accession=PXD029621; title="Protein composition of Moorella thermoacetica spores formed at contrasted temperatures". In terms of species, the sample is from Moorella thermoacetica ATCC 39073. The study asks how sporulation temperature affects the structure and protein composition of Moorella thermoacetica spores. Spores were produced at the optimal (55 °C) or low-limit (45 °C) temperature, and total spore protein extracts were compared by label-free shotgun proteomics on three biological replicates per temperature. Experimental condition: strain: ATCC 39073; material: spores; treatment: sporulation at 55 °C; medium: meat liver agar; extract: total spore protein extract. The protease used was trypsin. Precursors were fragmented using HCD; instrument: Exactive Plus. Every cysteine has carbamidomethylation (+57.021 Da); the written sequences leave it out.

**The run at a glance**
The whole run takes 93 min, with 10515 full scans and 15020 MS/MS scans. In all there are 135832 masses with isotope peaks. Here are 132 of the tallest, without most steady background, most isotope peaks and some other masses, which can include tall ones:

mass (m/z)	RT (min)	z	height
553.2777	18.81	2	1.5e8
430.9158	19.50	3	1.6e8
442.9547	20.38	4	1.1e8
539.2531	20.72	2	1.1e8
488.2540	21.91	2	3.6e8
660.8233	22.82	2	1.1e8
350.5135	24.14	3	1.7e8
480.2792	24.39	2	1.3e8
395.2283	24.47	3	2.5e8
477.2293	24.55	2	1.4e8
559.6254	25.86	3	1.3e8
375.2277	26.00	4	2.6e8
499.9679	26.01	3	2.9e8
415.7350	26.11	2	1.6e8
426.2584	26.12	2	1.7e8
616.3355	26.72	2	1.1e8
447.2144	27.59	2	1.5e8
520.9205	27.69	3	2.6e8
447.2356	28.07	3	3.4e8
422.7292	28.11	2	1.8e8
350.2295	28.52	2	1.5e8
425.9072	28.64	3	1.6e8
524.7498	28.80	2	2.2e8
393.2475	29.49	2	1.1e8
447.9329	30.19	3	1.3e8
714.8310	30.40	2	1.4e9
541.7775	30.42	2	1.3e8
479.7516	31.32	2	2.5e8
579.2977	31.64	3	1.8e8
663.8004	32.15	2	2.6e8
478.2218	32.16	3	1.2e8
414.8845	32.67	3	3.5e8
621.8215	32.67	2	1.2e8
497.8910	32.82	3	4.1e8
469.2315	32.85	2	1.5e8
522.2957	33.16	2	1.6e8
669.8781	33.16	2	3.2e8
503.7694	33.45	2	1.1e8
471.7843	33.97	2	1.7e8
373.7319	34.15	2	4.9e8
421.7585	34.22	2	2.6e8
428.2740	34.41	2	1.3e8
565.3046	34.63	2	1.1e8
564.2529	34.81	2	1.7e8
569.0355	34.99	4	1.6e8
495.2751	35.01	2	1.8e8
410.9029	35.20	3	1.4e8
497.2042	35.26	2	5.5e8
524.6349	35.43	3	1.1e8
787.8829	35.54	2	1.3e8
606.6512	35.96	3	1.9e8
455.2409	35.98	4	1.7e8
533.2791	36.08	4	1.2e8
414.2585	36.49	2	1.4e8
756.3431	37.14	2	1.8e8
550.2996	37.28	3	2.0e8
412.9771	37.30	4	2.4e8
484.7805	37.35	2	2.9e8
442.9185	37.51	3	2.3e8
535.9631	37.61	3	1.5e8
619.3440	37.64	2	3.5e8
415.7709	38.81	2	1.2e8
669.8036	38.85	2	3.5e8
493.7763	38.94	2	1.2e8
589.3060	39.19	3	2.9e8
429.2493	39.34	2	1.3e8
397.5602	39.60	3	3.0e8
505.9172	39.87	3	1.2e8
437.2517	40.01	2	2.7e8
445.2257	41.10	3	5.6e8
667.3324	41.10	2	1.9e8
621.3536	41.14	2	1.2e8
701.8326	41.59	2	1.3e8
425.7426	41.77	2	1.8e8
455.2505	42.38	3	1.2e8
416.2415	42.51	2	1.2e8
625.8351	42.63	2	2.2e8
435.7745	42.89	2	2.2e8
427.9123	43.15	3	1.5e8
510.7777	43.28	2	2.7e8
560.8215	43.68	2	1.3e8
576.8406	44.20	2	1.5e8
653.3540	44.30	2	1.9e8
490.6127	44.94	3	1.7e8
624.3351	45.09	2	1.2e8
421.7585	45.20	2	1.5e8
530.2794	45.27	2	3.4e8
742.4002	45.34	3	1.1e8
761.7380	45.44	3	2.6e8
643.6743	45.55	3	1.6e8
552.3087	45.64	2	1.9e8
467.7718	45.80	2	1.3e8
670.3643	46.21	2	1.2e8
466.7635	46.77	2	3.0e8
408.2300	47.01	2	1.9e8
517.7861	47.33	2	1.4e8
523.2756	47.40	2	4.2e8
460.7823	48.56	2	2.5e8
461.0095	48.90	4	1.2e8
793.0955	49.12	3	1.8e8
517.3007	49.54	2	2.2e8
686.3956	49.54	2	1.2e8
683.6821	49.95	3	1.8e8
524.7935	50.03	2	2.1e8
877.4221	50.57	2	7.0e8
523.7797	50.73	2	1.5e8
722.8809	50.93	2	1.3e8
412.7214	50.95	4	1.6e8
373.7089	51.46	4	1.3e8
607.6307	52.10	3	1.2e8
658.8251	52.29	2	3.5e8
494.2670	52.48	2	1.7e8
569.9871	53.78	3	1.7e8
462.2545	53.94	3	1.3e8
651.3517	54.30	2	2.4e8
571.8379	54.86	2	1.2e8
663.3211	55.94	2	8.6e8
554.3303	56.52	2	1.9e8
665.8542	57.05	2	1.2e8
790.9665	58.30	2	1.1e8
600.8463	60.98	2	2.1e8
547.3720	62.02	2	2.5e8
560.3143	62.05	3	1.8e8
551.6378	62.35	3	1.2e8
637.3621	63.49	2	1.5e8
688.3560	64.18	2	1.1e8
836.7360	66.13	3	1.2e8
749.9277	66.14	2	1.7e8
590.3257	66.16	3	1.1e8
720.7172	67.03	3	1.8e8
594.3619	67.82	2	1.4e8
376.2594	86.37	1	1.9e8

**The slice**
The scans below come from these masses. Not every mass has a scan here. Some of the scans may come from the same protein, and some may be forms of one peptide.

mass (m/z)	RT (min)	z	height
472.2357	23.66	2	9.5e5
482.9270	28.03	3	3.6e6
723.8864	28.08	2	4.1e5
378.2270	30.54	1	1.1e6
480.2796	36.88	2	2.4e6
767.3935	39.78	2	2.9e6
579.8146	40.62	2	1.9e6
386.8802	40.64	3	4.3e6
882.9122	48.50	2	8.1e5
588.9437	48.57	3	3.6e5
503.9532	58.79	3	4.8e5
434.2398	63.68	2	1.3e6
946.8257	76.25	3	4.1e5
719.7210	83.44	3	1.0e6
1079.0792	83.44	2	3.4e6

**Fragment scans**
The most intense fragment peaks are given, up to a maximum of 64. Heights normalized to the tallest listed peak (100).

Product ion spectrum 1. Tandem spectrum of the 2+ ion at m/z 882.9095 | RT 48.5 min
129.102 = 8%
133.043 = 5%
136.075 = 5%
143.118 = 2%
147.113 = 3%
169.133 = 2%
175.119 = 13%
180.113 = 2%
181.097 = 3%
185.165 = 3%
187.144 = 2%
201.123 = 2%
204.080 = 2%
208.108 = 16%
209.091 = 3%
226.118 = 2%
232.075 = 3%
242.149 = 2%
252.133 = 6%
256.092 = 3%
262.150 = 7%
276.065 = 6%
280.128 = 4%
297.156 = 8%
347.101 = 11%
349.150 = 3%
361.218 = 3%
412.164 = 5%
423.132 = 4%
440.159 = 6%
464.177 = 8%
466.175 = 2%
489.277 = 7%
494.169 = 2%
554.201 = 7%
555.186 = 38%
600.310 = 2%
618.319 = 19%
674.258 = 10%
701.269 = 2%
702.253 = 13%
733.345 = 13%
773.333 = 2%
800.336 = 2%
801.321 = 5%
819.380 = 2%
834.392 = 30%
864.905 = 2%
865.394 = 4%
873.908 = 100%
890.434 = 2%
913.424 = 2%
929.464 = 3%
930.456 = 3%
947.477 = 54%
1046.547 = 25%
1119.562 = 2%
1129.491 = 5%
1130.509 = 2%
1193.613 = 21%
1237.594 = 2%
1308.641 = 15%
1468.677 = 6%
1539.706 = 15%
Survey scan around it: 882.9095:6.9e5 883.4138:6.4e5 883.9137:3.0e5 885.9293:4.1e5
Fragment assignments: {"873.908": "p-H2O^2", "947.477": "y8", "555.186": "b5-NH3", "834.392": "y7", "1046.547": "y9", "1193.613": "y10", "618.319": "y5", "208.108": "b2-H2O", "1539.706": "y13", "1308.641": "y11", "175.119": "y1", "702.253": "b6-NH3", "733.345": "y6", "347.101": "internal-ACD", "297.156": "b3", "554.201": "b5-H2O", "262.150": "y2", "489.277": "y4", "1468.677": "y12", "276.065": "internal-CD", "440.159": "b4-NH3", "133.043": "immonium C(cam)", "1129.491": "b10-H2O", "801.321": "b7-NH3", "280.128": "b3-NH3", "423.132": "internal-CDF", "232.075": "internal-AC", "209.091": "b2-NH3", "929.464": "y8-H2O", "930.456": "y8-NH3", "361.218": "y3", "226.118": "b2", "800.336": "b7-H2O", "913.424": "b8-H2O", "204.080": "internal-AC-CO", "701.269": "b6-H2O", "600.310": "y5-H2O", "494.169": "internal-ACDF"}
Proposed sequence: QPACDFVLTDEQVSR
Est. probability: 0.90
From: FHA domain containing protein (Moth_0907, Q2RK15)

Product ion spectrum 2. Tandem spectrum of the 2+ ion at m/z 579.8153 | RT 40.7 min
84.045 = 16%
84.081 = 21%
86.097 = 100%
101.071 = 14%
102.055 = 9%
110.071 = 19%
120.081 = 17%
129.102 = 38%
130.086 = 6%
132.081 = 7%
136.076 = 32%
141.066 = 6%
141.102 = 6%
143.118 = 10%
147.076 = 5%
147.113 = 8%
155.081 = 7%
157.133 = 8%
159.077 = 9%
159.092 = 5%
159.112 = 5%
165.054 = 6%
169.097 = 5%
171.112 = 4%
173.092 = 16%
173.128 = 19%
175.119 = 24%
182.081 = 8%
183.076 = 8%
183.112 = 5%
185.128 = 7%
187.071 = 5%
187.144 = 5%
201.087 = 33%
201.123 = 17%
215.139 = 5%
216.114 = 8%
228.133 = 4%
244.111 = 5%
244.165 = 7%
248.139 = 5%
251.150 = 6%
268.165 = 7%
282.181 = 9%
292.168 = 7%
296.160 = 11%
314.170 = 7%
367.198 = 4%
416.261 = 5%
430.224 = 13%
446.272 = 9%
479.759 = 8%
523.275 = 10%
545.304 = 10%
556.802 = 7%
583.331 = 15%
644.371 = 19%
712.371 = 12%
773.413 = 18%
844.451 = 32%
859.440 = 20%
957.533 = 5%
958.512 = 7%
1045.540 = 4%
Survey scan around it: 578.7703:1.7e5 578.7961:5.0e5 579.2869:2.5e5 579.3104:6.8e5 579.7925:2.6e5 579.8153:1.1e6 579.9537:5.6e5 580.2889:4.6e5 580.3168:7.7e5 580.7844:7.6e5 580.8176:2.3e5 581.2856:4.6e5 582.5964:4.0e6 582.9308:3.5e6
Fragment assignments: {"86.097": "immonium L/I", "175.119": "y1", "859.440": "y7", "173.128": "a2", "110.071": "immonium H", "201.123": "b2", "120.081": "immonium F", "84.045": "immonium E-H2O", "583.331": "y5", "430.224": "y7^2", "712.371": "y6", "523.275": "y9^2", "102.055": "immonium E", "282.181": "b3-H2O", "446.272": "y4", "479.759": "y8^2", "292.168": "y5^2", "958.512": "y8", "183.112": "b2-H2O", "1045.540": "y9"}
Proposed sequence: LSVFEHSLAR
Est. probability: 0.99
From: FHA domain containing protein (Moth_0907, Q2RK15)

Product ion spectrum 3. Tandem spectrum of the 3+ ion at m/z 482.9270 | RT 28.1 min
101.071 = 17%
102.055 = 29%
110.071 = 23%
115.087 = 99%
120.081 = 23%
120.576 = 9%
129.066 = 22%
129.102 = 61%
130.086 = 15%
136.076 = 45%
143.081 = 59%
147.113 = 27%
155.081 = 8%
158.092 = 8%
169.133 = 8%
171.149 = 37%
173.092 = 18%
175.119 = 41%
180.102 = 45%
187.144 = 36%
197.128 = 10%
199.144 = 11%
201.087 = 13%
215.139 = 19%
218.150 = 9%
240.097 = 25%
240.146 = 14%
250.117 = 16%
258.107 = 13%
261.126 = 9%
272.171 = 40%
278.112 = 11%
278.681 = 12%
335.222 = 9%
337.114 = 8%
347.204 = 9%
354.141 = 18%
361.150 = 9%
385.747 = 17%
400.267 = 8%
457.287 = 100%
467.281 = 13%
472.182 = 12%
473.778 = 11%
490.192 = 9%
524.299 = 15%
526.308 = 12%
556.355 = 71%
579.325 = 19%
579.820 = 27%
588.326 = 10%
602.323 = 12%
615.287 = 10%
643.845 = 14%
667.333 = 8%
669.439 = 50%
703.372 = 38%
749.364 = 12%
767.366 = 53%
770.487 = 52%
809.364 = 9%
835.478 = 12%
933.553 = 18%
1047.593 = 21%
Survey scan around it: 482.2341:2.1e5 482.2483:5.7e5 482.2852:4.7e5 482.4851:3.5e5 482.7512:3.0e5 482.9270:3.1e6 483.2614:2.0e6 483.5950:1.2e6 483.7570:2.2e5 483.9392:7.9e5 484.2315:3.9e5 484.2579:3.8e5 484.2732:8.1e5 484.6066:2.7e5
Fragment assignments: {"457.287": "y4", "115.087": "a2", "556.355": "y5", "143.081": "b2", "770.487": "y7", "669.439": "y6", "136.076": "immonium Y", "175.119": "y1", "272.171": "y2", "187.144": "internal-TL-CO", "102.055": "immonium E", "579.820": "y10-NH3^2", "240.097": "internal-EQ-H2O", "1047.593": "y9", "579.325": "y10-H2O^2", "215.139": "internal-TL", "933.553": "y8", "173.092": "internal-AE-CO", "101.071": "immonium Q", "385.747": "y7^2", "250.117": "internal-NY-CO", "524.299": "y9^2", "643.845": "y11-H2O^2", "201.087": "internal-AE", "467.281": "y8^2", "258.107": "internal-EQ", "278.681": "y5^2", "278.112": "internal-NY", "197.128": "internal-TL-H2O", "588.326": "y10^2", "335.222": "y6^2", "400.267": "y3", "158.092": "y1-NH3"}
Proposed sequence: AAEQNYTLVGKPR
Est. probability: 0.99
From: FHA domain containing protein (Moth_0907, Q2RK15)

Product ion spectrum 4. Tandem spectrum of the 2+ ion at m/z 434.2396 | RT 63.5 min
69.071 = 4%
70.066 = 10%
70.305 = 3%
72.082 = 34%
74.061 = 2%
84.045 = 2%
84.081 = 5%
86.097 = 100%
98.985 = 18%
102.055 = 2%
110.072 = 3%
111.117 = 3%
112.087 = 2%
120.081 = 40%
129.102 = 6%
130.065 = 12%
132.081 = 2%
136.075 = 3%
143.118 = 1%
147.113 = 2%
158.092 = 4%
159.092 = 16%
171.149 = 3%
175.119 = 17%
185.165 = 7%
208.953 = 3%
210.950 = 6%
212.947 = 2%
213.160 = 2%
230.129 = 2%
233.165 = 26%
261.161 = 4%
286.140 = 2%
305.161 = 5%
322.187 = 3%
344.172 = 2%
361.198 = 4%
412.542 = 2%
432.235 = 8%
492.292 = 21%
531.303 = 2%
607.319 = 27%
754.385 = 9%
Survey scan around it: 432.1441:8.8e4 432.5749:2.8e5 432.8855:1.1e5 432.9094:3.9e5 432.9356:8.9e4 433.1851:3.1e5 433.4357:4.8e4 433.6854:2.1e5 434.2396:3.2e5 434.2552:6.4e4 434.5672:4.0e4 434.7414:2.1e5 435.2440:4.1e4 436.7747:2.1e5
Fragment assignments: {"86.097": "immonium L/I", "120.081": "immonium F", "607.319": "y5", "233.165": "a2", "492.292": "y4", "175.119": "y1", "754.385": "y6", "305.161": "y2-NH3", "158.092": "y1-NH3", "261.161": "b2", "322.187": "y2", "286.140": "internal-DGL", "112.087": "immonium R-NH3"}
Proposed sequence: LFDGLFR
Est. probability: 0.99
From: FHA domain containing protein (Moth_0907, Q2RK15)

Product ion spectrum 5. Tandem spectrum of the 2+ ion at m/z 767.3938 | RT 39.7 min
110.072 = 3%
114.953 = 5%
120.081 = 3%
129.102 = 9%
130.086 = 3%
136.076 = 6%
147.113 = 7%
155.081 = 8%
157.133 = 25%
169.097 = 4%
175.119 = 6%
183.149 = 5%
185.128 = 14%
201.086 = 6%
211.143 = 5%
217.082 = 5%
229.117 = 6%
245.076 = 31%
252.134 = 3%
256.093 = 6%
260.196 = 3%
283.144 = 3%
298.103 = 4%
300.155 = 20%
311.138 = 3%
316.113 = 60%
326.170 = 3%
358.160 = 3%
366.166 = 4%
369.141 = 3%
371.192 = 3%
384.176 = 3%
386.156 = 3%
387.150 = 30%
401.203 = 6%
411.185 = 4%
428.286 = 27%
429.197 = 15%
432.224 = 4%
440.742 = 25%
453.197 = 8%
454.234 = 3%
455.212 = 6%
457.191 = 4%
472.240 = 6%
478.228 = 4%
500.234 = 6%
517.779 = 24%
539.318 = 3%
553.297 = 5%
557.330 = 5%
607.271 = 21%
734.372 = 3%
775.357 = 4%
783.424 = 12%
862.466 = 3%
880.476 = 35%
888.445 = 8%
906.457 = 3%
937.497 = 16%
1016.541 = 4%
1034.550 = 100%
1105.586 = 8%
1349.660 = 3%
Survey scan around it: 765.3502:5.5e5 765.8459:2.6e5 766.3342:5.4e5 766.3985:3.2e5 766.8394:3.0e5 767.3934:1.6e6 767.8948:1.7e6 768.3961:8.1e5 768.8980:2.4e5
Fragment assignments: {"1034.550": "y10", "316.113": "internal-DEA", "880.476": "y8", "245.076": "internal-DE", "428.286": "y4", "157.133": "a2", "440.742": "y8^2", "517.779": "y10^2", "607.271": "internal-PGPPEE", "300.155": "b3", "937.497": "y9", "429.197": "b4", "185.128": "b2", "783.424": "y7", "129.102": "y1-H2O", "453.197": "internal-PPEE", "155.081": "internal-PG", "1105.586": "y11", "147.113": "y1", "472.240": "a5", "500.234": "b5", "201.086": "internal-EA", "401.203": "a4", "229.117": "internal-ID", "557.330": "y5", "553.297": "y11^2", "217.082": "internal-DE-CO", "298.103": "internal-DEA-H2O", "432.224": "y8-NH3^2", "169.097": "internal-AP", "1016.541": "y10-H2O", "411.185": "b4-H2O", "478.228": "internal-PGPPE", "130.086": "y1-NH3", "539.318": "y5-H2O", "1349.660": "y13", "358.160": "internal-IDE", "260.196": "y2", "862.466": "y8-H2O", "252.134": "internal-PGP"}
Proposed sequence: AIDEAPGPPEEPALK
Est. probability: 0.99
From: FHA domain containing protein (Moth_0907, Q2RK15)

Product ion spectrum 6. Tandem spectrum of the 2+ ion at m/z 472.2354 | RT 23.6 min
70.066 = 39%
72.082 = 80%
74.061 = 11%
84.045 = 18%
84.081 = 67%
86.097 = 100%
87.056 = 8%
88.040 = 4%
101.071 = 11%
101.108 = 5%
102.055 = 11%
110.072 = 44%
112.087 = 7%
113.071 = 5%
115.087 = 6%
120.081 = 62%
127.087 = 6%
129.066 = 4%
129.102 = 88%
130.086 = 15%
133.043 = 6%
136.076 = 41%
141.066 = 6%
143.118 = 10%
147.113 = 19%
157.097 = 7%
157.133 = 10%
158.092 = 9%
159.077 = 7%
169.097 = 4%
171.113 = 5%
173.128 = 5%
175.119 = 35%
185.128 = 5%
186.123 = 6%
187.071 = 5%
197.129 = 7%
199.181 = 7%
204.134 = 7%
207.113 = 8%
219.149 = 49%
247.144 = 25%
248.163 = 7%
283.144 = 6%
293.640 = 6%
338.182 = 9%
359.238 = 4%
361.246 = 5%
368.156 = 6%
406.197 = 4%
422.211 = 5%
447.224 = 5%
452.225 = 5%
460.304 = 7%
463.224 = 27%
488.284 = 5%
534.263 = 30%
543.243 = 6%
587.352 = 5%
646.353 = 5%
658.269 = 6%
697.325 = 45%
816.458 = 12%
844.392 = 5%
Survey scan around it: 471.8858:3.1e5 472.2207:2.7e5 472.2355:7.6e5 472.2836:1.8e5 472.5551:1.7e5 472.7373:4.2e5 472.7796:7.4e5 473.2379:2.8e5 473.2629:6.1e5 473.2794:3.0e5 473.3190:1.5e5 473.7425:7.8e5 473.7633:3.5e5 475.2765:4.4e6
Fragment assignments: {"72.082": "immonium V", "120.081": "immonium F", "219.149": "a2", "697.325": "y7", "136.076": "immonium Y", "175.119": "y1", "534.263": "y6", "463.224": "y5", "247.144": "b2", "158.092": "y1-NH3", "112.087": "immonium R-NH3", "844.392": "y8"}
Proposed sequence: VFYAGGSSR
Est. probability: 0.99
From: DNA 3'-5' helicase (Moth_1918, Q2RH71)

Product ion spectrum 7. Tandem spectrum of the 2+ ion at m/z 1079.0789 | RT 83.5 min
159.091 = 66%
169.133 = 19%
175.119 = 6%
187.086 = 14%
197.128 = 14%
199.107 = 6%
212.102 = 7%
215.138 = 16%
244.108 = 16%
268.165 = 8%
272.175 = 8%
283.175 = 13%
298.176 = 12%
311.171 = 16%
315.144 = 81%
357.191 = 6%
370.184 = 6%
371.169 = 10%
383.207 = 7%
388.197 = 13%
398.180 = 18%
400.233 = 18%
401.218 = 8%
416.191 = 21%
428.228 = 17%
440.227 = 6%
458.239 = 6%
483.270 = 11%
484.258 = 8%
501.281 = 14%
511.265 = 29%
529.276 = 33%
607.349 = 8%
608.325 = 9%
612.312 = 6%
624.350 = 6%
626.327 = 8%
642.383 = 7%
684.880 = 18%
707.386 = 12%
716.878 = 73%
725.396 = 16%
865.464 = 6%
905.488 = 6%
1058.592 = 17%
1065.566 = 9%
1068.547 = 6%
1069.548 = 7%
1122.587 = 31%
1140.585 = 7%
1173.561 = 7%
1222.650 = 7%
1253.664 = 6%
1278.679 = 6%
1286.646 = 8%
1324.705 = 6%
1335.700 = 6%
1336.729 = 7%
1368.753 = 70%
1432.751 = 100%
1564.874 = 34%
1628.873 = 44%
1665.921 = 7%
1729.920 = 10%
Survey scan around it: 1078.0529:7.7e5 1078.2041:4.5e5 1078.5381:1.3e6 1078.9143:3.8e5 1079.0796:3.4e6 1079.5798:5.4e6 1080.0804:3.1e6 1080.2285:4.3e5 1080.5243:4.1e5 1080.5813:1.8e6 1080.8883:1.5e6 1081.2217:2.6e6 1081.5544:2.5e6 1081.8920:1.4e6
Fragment assignments: {"1432.751": "y14", "315.144": "b3", "716.878": "y14^2", "1368.753": "y14-CH4SO", "159.091": "immonium W", "1628.873": "y16", "1564.874": "y16-CH4SO", "529.276": "b5", "1122.587": "y10", "511.265": "b5-H2O", "169.133": "internal-PV-CO", "684.880": "y14-CH4SO^2", "400.233": "a4", "1058.592": "y10-CH4SO", "428.228": "b4", "311.171": "internal-VPGG", "725.396": "b7", "215.138": "internal-IT", "244.108": "internal-GW", "197.128": "internal-PV", "501.281": "a5", "298.176": "internal-TPV", "707.386": "b7-H2O", "1729.920": "y17", "1065.566": "y9", "626.327": "b6", "607.349": "y5", "401.218": "internal-WIT", "1665.921": "y17-CH4SO", "383.207": "internal-WIT-H2O", "212.102": "internal-PGG", "458.239": "internal-GWIT", "199.107": "internal-TP", "357.191": "internal-GWI", "1335.700": "y13", "865.464": "y17^2", "1278.679": "y12"}
Proposed sequence: AGWITPVPGGVGPM[+15.9949]TIAM[+31.9898]LLK
Est. probability: 0.85
From: Bifunctional protein FolD (folD, Q2RIB4)

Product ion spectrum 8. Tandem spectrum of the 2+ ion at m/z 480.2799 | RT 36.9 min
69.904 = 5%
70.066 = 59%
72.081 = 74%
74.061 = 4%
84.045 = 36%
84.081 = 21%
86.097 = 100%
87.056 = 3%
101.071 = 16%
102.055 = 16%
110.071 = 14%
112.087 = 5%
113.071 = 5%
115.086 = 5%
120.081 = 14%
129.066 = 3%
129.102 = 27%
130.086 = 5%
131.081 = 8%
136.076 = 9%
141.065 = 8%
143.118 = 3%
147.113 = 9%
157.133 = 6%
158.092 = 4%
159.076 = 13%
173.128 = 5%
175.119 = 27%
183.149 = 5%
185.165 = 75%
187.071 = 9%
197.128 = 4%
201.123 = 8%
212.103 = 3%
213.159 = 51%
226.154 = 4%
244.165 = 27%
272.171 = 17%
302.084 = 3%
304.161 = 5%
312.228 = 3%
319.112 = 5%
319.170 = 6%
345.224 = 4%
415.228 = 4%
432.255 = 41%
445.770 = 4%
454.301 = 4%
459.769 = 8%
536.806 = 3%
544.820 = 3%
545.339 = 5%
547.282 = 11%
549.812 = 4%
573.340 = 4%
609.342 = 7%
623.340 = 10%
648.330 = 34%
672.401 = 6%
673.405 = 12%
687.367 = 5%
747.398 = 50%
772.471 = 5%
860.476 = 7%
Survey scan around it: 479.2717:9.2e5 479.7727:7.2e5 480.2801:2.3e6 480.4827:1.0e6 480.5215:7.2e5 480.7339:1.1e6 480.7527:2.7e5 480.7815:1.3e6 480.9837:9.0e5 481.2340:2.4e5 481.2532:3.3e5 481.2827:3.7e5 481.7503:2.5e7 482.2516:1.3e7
Fragment assignments: {"86.097": "immonium L/I", "185.165": "a2", "72.081": "immonium V", "213.159": "b2", "747.398": "y7", "432.255": "y4", "648.330": "y6", "175.119": "y1", "547.282": "y5", "201.123": "internal-VT", "860.476": "y8", "319.170": "y3", "173.128": "internal-VT-CO", "112.087": "immonium R-NH3", "415.228": "y4-NH3", "158.092": "y1-NH3", "74.061": "immonium T", "312.228": "b3"}
Proposed sequence: VLVTDLGSR
Est. probability: 0.99
From: FHA domain containing protein (Moth_0907, Q2RK15)

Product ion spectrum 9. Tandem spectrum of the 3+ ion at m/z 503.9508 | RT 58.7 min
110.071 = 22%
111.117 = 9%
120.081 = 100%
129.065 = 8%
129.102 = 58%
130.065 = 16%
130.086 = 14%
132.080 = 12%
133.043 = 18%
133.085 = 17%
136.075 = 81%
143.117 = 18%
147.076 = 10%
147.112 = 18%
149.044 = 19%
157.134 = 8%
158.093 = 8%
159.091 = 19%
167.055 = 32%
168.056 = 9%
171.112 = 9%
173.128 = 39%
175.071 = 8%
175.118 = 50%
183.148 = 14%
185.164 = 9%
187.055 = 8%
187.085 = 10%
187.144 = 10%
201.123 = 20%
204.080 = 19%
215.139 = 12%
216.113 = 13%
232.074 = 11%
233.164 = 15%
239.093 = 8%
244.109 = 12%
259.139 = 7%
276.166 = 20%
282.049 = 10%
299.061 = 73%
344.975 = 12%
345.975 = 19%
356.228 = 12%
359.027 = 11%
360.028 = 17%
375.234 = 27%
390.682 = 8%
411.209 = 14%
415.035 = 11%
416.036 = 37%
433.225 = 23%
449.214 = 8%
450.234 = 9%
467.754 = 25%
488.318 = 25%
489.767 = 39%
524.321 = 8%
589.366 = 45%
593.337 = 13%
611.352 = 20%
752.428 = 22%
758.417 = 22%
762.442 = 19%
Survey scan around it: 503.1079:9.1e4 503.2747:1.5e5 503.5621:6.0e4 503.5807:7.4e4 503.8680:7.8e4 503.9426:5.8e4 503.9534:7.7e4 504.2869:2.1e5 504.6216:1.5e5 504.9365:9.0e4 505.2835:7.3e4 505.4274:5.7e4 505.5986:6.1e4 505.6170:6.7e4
Fragment assignments: {"120.081": "immonium F", "136.075": "immonium Y", "175.118": "y1", "589.366": "y5", "375.234": "y3", "488.318": "y4", "752.428": "y6", "758.417": "b8", "276.166": "y2", "611.352": "b7", "593.337": "b7-H2O", "356.228": "b4", "524.321": "b6", "158.093": "y1-NH3", "259.139": "y2-NH3"}
Proposed sequence: KGGLPASFYTLVTR
Est. probability: 0.99
From: DNA 3'-5' helicase (Moth_1918, Q2RH71)

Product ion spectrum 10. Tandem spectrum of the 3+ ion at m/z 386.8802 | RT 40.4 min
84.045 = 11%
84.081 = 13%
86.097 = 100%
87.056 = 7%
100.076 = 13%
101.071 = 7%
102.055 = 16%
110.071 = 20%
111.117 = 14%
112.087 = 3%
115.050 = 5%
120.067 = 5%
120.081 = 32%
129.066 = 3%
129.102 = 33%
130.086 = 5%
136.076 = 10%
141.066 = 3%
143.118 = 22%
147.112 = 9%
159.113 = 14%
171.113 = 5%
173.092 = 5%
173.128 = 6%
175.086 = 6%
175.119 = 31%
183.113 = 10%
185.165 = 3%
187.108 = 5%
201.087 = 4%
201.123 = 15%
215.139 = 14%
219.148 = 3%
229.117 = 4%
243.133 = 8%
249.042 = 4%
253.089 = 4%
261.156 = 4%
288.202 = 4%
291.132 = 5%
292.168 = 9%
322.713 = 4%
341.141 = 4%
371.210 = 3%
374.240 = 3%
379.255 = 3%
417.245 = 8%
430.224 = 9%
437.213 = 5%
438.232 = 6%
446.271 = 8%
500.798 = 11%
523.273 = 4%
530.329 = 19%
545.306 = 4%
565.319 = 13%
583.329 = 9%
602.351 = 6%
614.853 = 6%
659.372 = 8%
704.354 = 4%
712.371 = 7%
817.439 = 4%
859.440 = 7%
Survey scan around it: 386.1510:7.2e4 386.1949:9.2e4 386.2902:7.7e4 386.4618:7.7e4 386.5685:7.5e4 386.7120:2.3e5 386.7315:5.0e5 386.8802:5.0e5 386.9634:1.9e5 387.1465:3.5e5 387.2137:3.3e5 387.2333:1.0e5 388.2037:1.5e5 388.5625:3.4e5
Same neutral mass as scan 2, at another charge and at about the same time. Shared peaks include scan 2's y1, y4, y5, y5^2, y6, y7, y7^2 and y9^2.
Fragment assignments: {"86.097": "immonium L/I", "120.081": "immonium F", "175.119": "y1", "110.071": "immonium H", "102.055": "immonium E", "201.123": "b2", "159.113": "internal-SV-CO", "565.319": "y5-H2O", "84.045": "immonium E-H2O", "183.113": "b2-H2O", "430.224": "y7^2", "583.329": "y5", "292.168": "y5^2", "446.271": "y4", "859.440": "y7", "712.371": "y6", "173.128": "a2", "187.108": "internal-SV", "523.273": "y9^2", "112.087": "immonium R-NH3"}
Proposed sequence: LSVFEHSLAR
Est. probability: 0.99
From: FHA domain containing protein (Moth_0907, Q2RK15)

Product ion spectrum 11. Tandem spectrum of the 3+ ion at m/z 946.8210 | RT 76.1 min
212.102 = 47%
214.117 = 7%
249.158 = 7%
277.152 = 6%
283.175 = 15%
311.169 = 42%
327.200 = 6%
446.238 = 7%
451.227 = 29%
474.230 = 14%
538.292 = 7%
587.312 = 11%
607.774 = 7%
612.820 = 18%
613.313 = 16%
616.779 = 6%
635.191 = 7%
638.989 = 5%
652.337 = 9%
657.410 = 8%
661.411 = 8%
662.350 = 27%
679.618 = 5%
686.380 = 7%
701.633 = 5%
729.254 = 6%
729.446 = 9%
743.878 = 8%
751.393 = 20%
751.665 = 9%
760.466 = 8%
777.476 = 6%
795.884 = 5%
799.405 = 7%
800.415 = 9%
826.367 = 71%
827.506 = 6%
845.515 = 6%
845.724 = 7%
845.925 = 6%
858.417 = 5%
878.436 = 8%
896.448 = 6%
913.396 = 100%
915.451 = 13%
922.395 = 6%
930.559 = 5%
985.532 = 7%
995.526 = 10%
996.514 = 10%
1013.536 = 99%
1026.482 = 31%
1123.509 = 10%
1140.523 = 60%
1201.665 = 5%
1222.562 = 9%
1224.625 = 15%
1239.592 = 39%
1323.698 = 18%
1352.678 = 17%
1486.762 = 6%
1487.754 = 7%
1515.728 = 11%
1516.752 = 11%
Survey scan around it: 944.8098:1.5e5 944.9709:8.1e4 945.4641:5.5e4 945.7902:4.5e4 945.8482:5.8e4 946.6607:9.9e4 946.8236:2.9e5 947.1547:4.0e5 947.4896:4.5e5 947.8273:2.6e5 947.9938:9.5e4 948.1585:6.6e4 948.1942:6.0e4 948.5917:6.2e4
Fragment assignments: {"913.396": "y7", "1013.536": "b9", "826.367": "y6", "1140.523": "y9", "212.102": "internal-PN", "311.169": "internal-VPN", "1239.592": "y10", "1026.482": "y8", "451.227": "y3", "662.350": "b12^2", "751.393": "b7", "1323.698": "b12", "612.820": "b11^2", "1352.678": "y11", "1224.625": "b11", "474.230": "internal-YVPN", "587.312": "internal-PNVYL", "1515.728": "y12", "996.514": "b9-NH3", "995.526": "b9-H2O", "1123.509": "y9-NH3", "652.337": "b6", "800.415": "b14^2", "1222.562": "y10-NH3", "743.878": "b13^2", "799.405": "y13-NH3^2", "1487.754": "b13 iso1", "249.158": "internal-YL-CO", "538.292": "b5", "214.117": "internal-NV", "686.380": "internal-PNVYLV", "896.448": "b8-H2O", "1486.762": "b13", "327.200": "internal-LVN", "277.152": "internal-YL"}
Proposed sequence: TISVHNVYVPNVYLVNLSPYDFER
Est. probability: 0.99
From: FHA domain containing protein (Moth_0907, Q2RK15)

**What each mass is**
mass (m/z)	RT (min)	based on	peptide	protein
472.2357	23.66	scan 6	VFYAGGSSR	DNA 3'-5' helicase (Q2RH71)
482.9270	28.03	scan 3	AAEQNYTLVGKPR	FHA domain containing protein (Q2RK15)
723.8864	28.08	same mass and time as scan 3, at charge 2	AAEQNYTLVGKPR	FHA domain containing protein (Q2RK15)
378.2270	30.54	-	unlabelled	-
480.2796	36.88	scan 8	VLVTDLGSR	FHA domain containing protein (Q2RK15)
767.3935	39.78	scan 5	AIDEAPGPPEEPALK	FHA domain containing protein (Q2RK15)
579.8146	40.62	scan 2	LSVFEHSLAR	FHA domain containing protein (Q2RK15)
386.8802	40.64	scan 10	LSVFEHSLAR	FHA domain containing protein (Q2RK15)
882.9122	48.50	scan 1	QPACDFVLTDEQVSR	FHA domain containing protein (Q2RK15)
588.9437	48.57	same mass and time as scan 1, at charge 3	QPACDFVLTDEQVSR	FHA domain containing protein (Q2RK15)
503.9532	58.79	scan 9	KGGLPASFYTLVTR	DNA 3'-5' helicase (Q2RH71)
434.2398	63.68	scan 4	LFDGLFR	FHA domain containing protein (Q2RK15)
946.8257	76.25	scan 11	TISVHNVYVPNVYLVNLSPYDFER	FHA domain containing protein (Q2RK15)
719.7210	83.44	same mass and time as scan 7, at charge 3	AGWITPVPGGVGPM[+15.9949]TIAM[+31.9898]LLK	folD
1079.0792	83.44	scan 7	AGWITPVPGGVGPM[+15.9949]TIAM[+31.9898]LLK	folD

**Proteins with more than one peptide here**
- Scans 1, 2, 3, 4, 5, 8, 10 and 11: 7 peptides of FHA domain containing protein (Moth_0907, Q2RK15). These scans cover residues 14-20, 45-78, 88-100, 146-160, 185-199 and 211-219 of its 252 residues.
- Scans 6 and 9: 2 peptides of DNA 3'-5' helicase (Moth_1918, Q2RH71). These scans cover residues 199-207 and 515-528 of its 602 residues.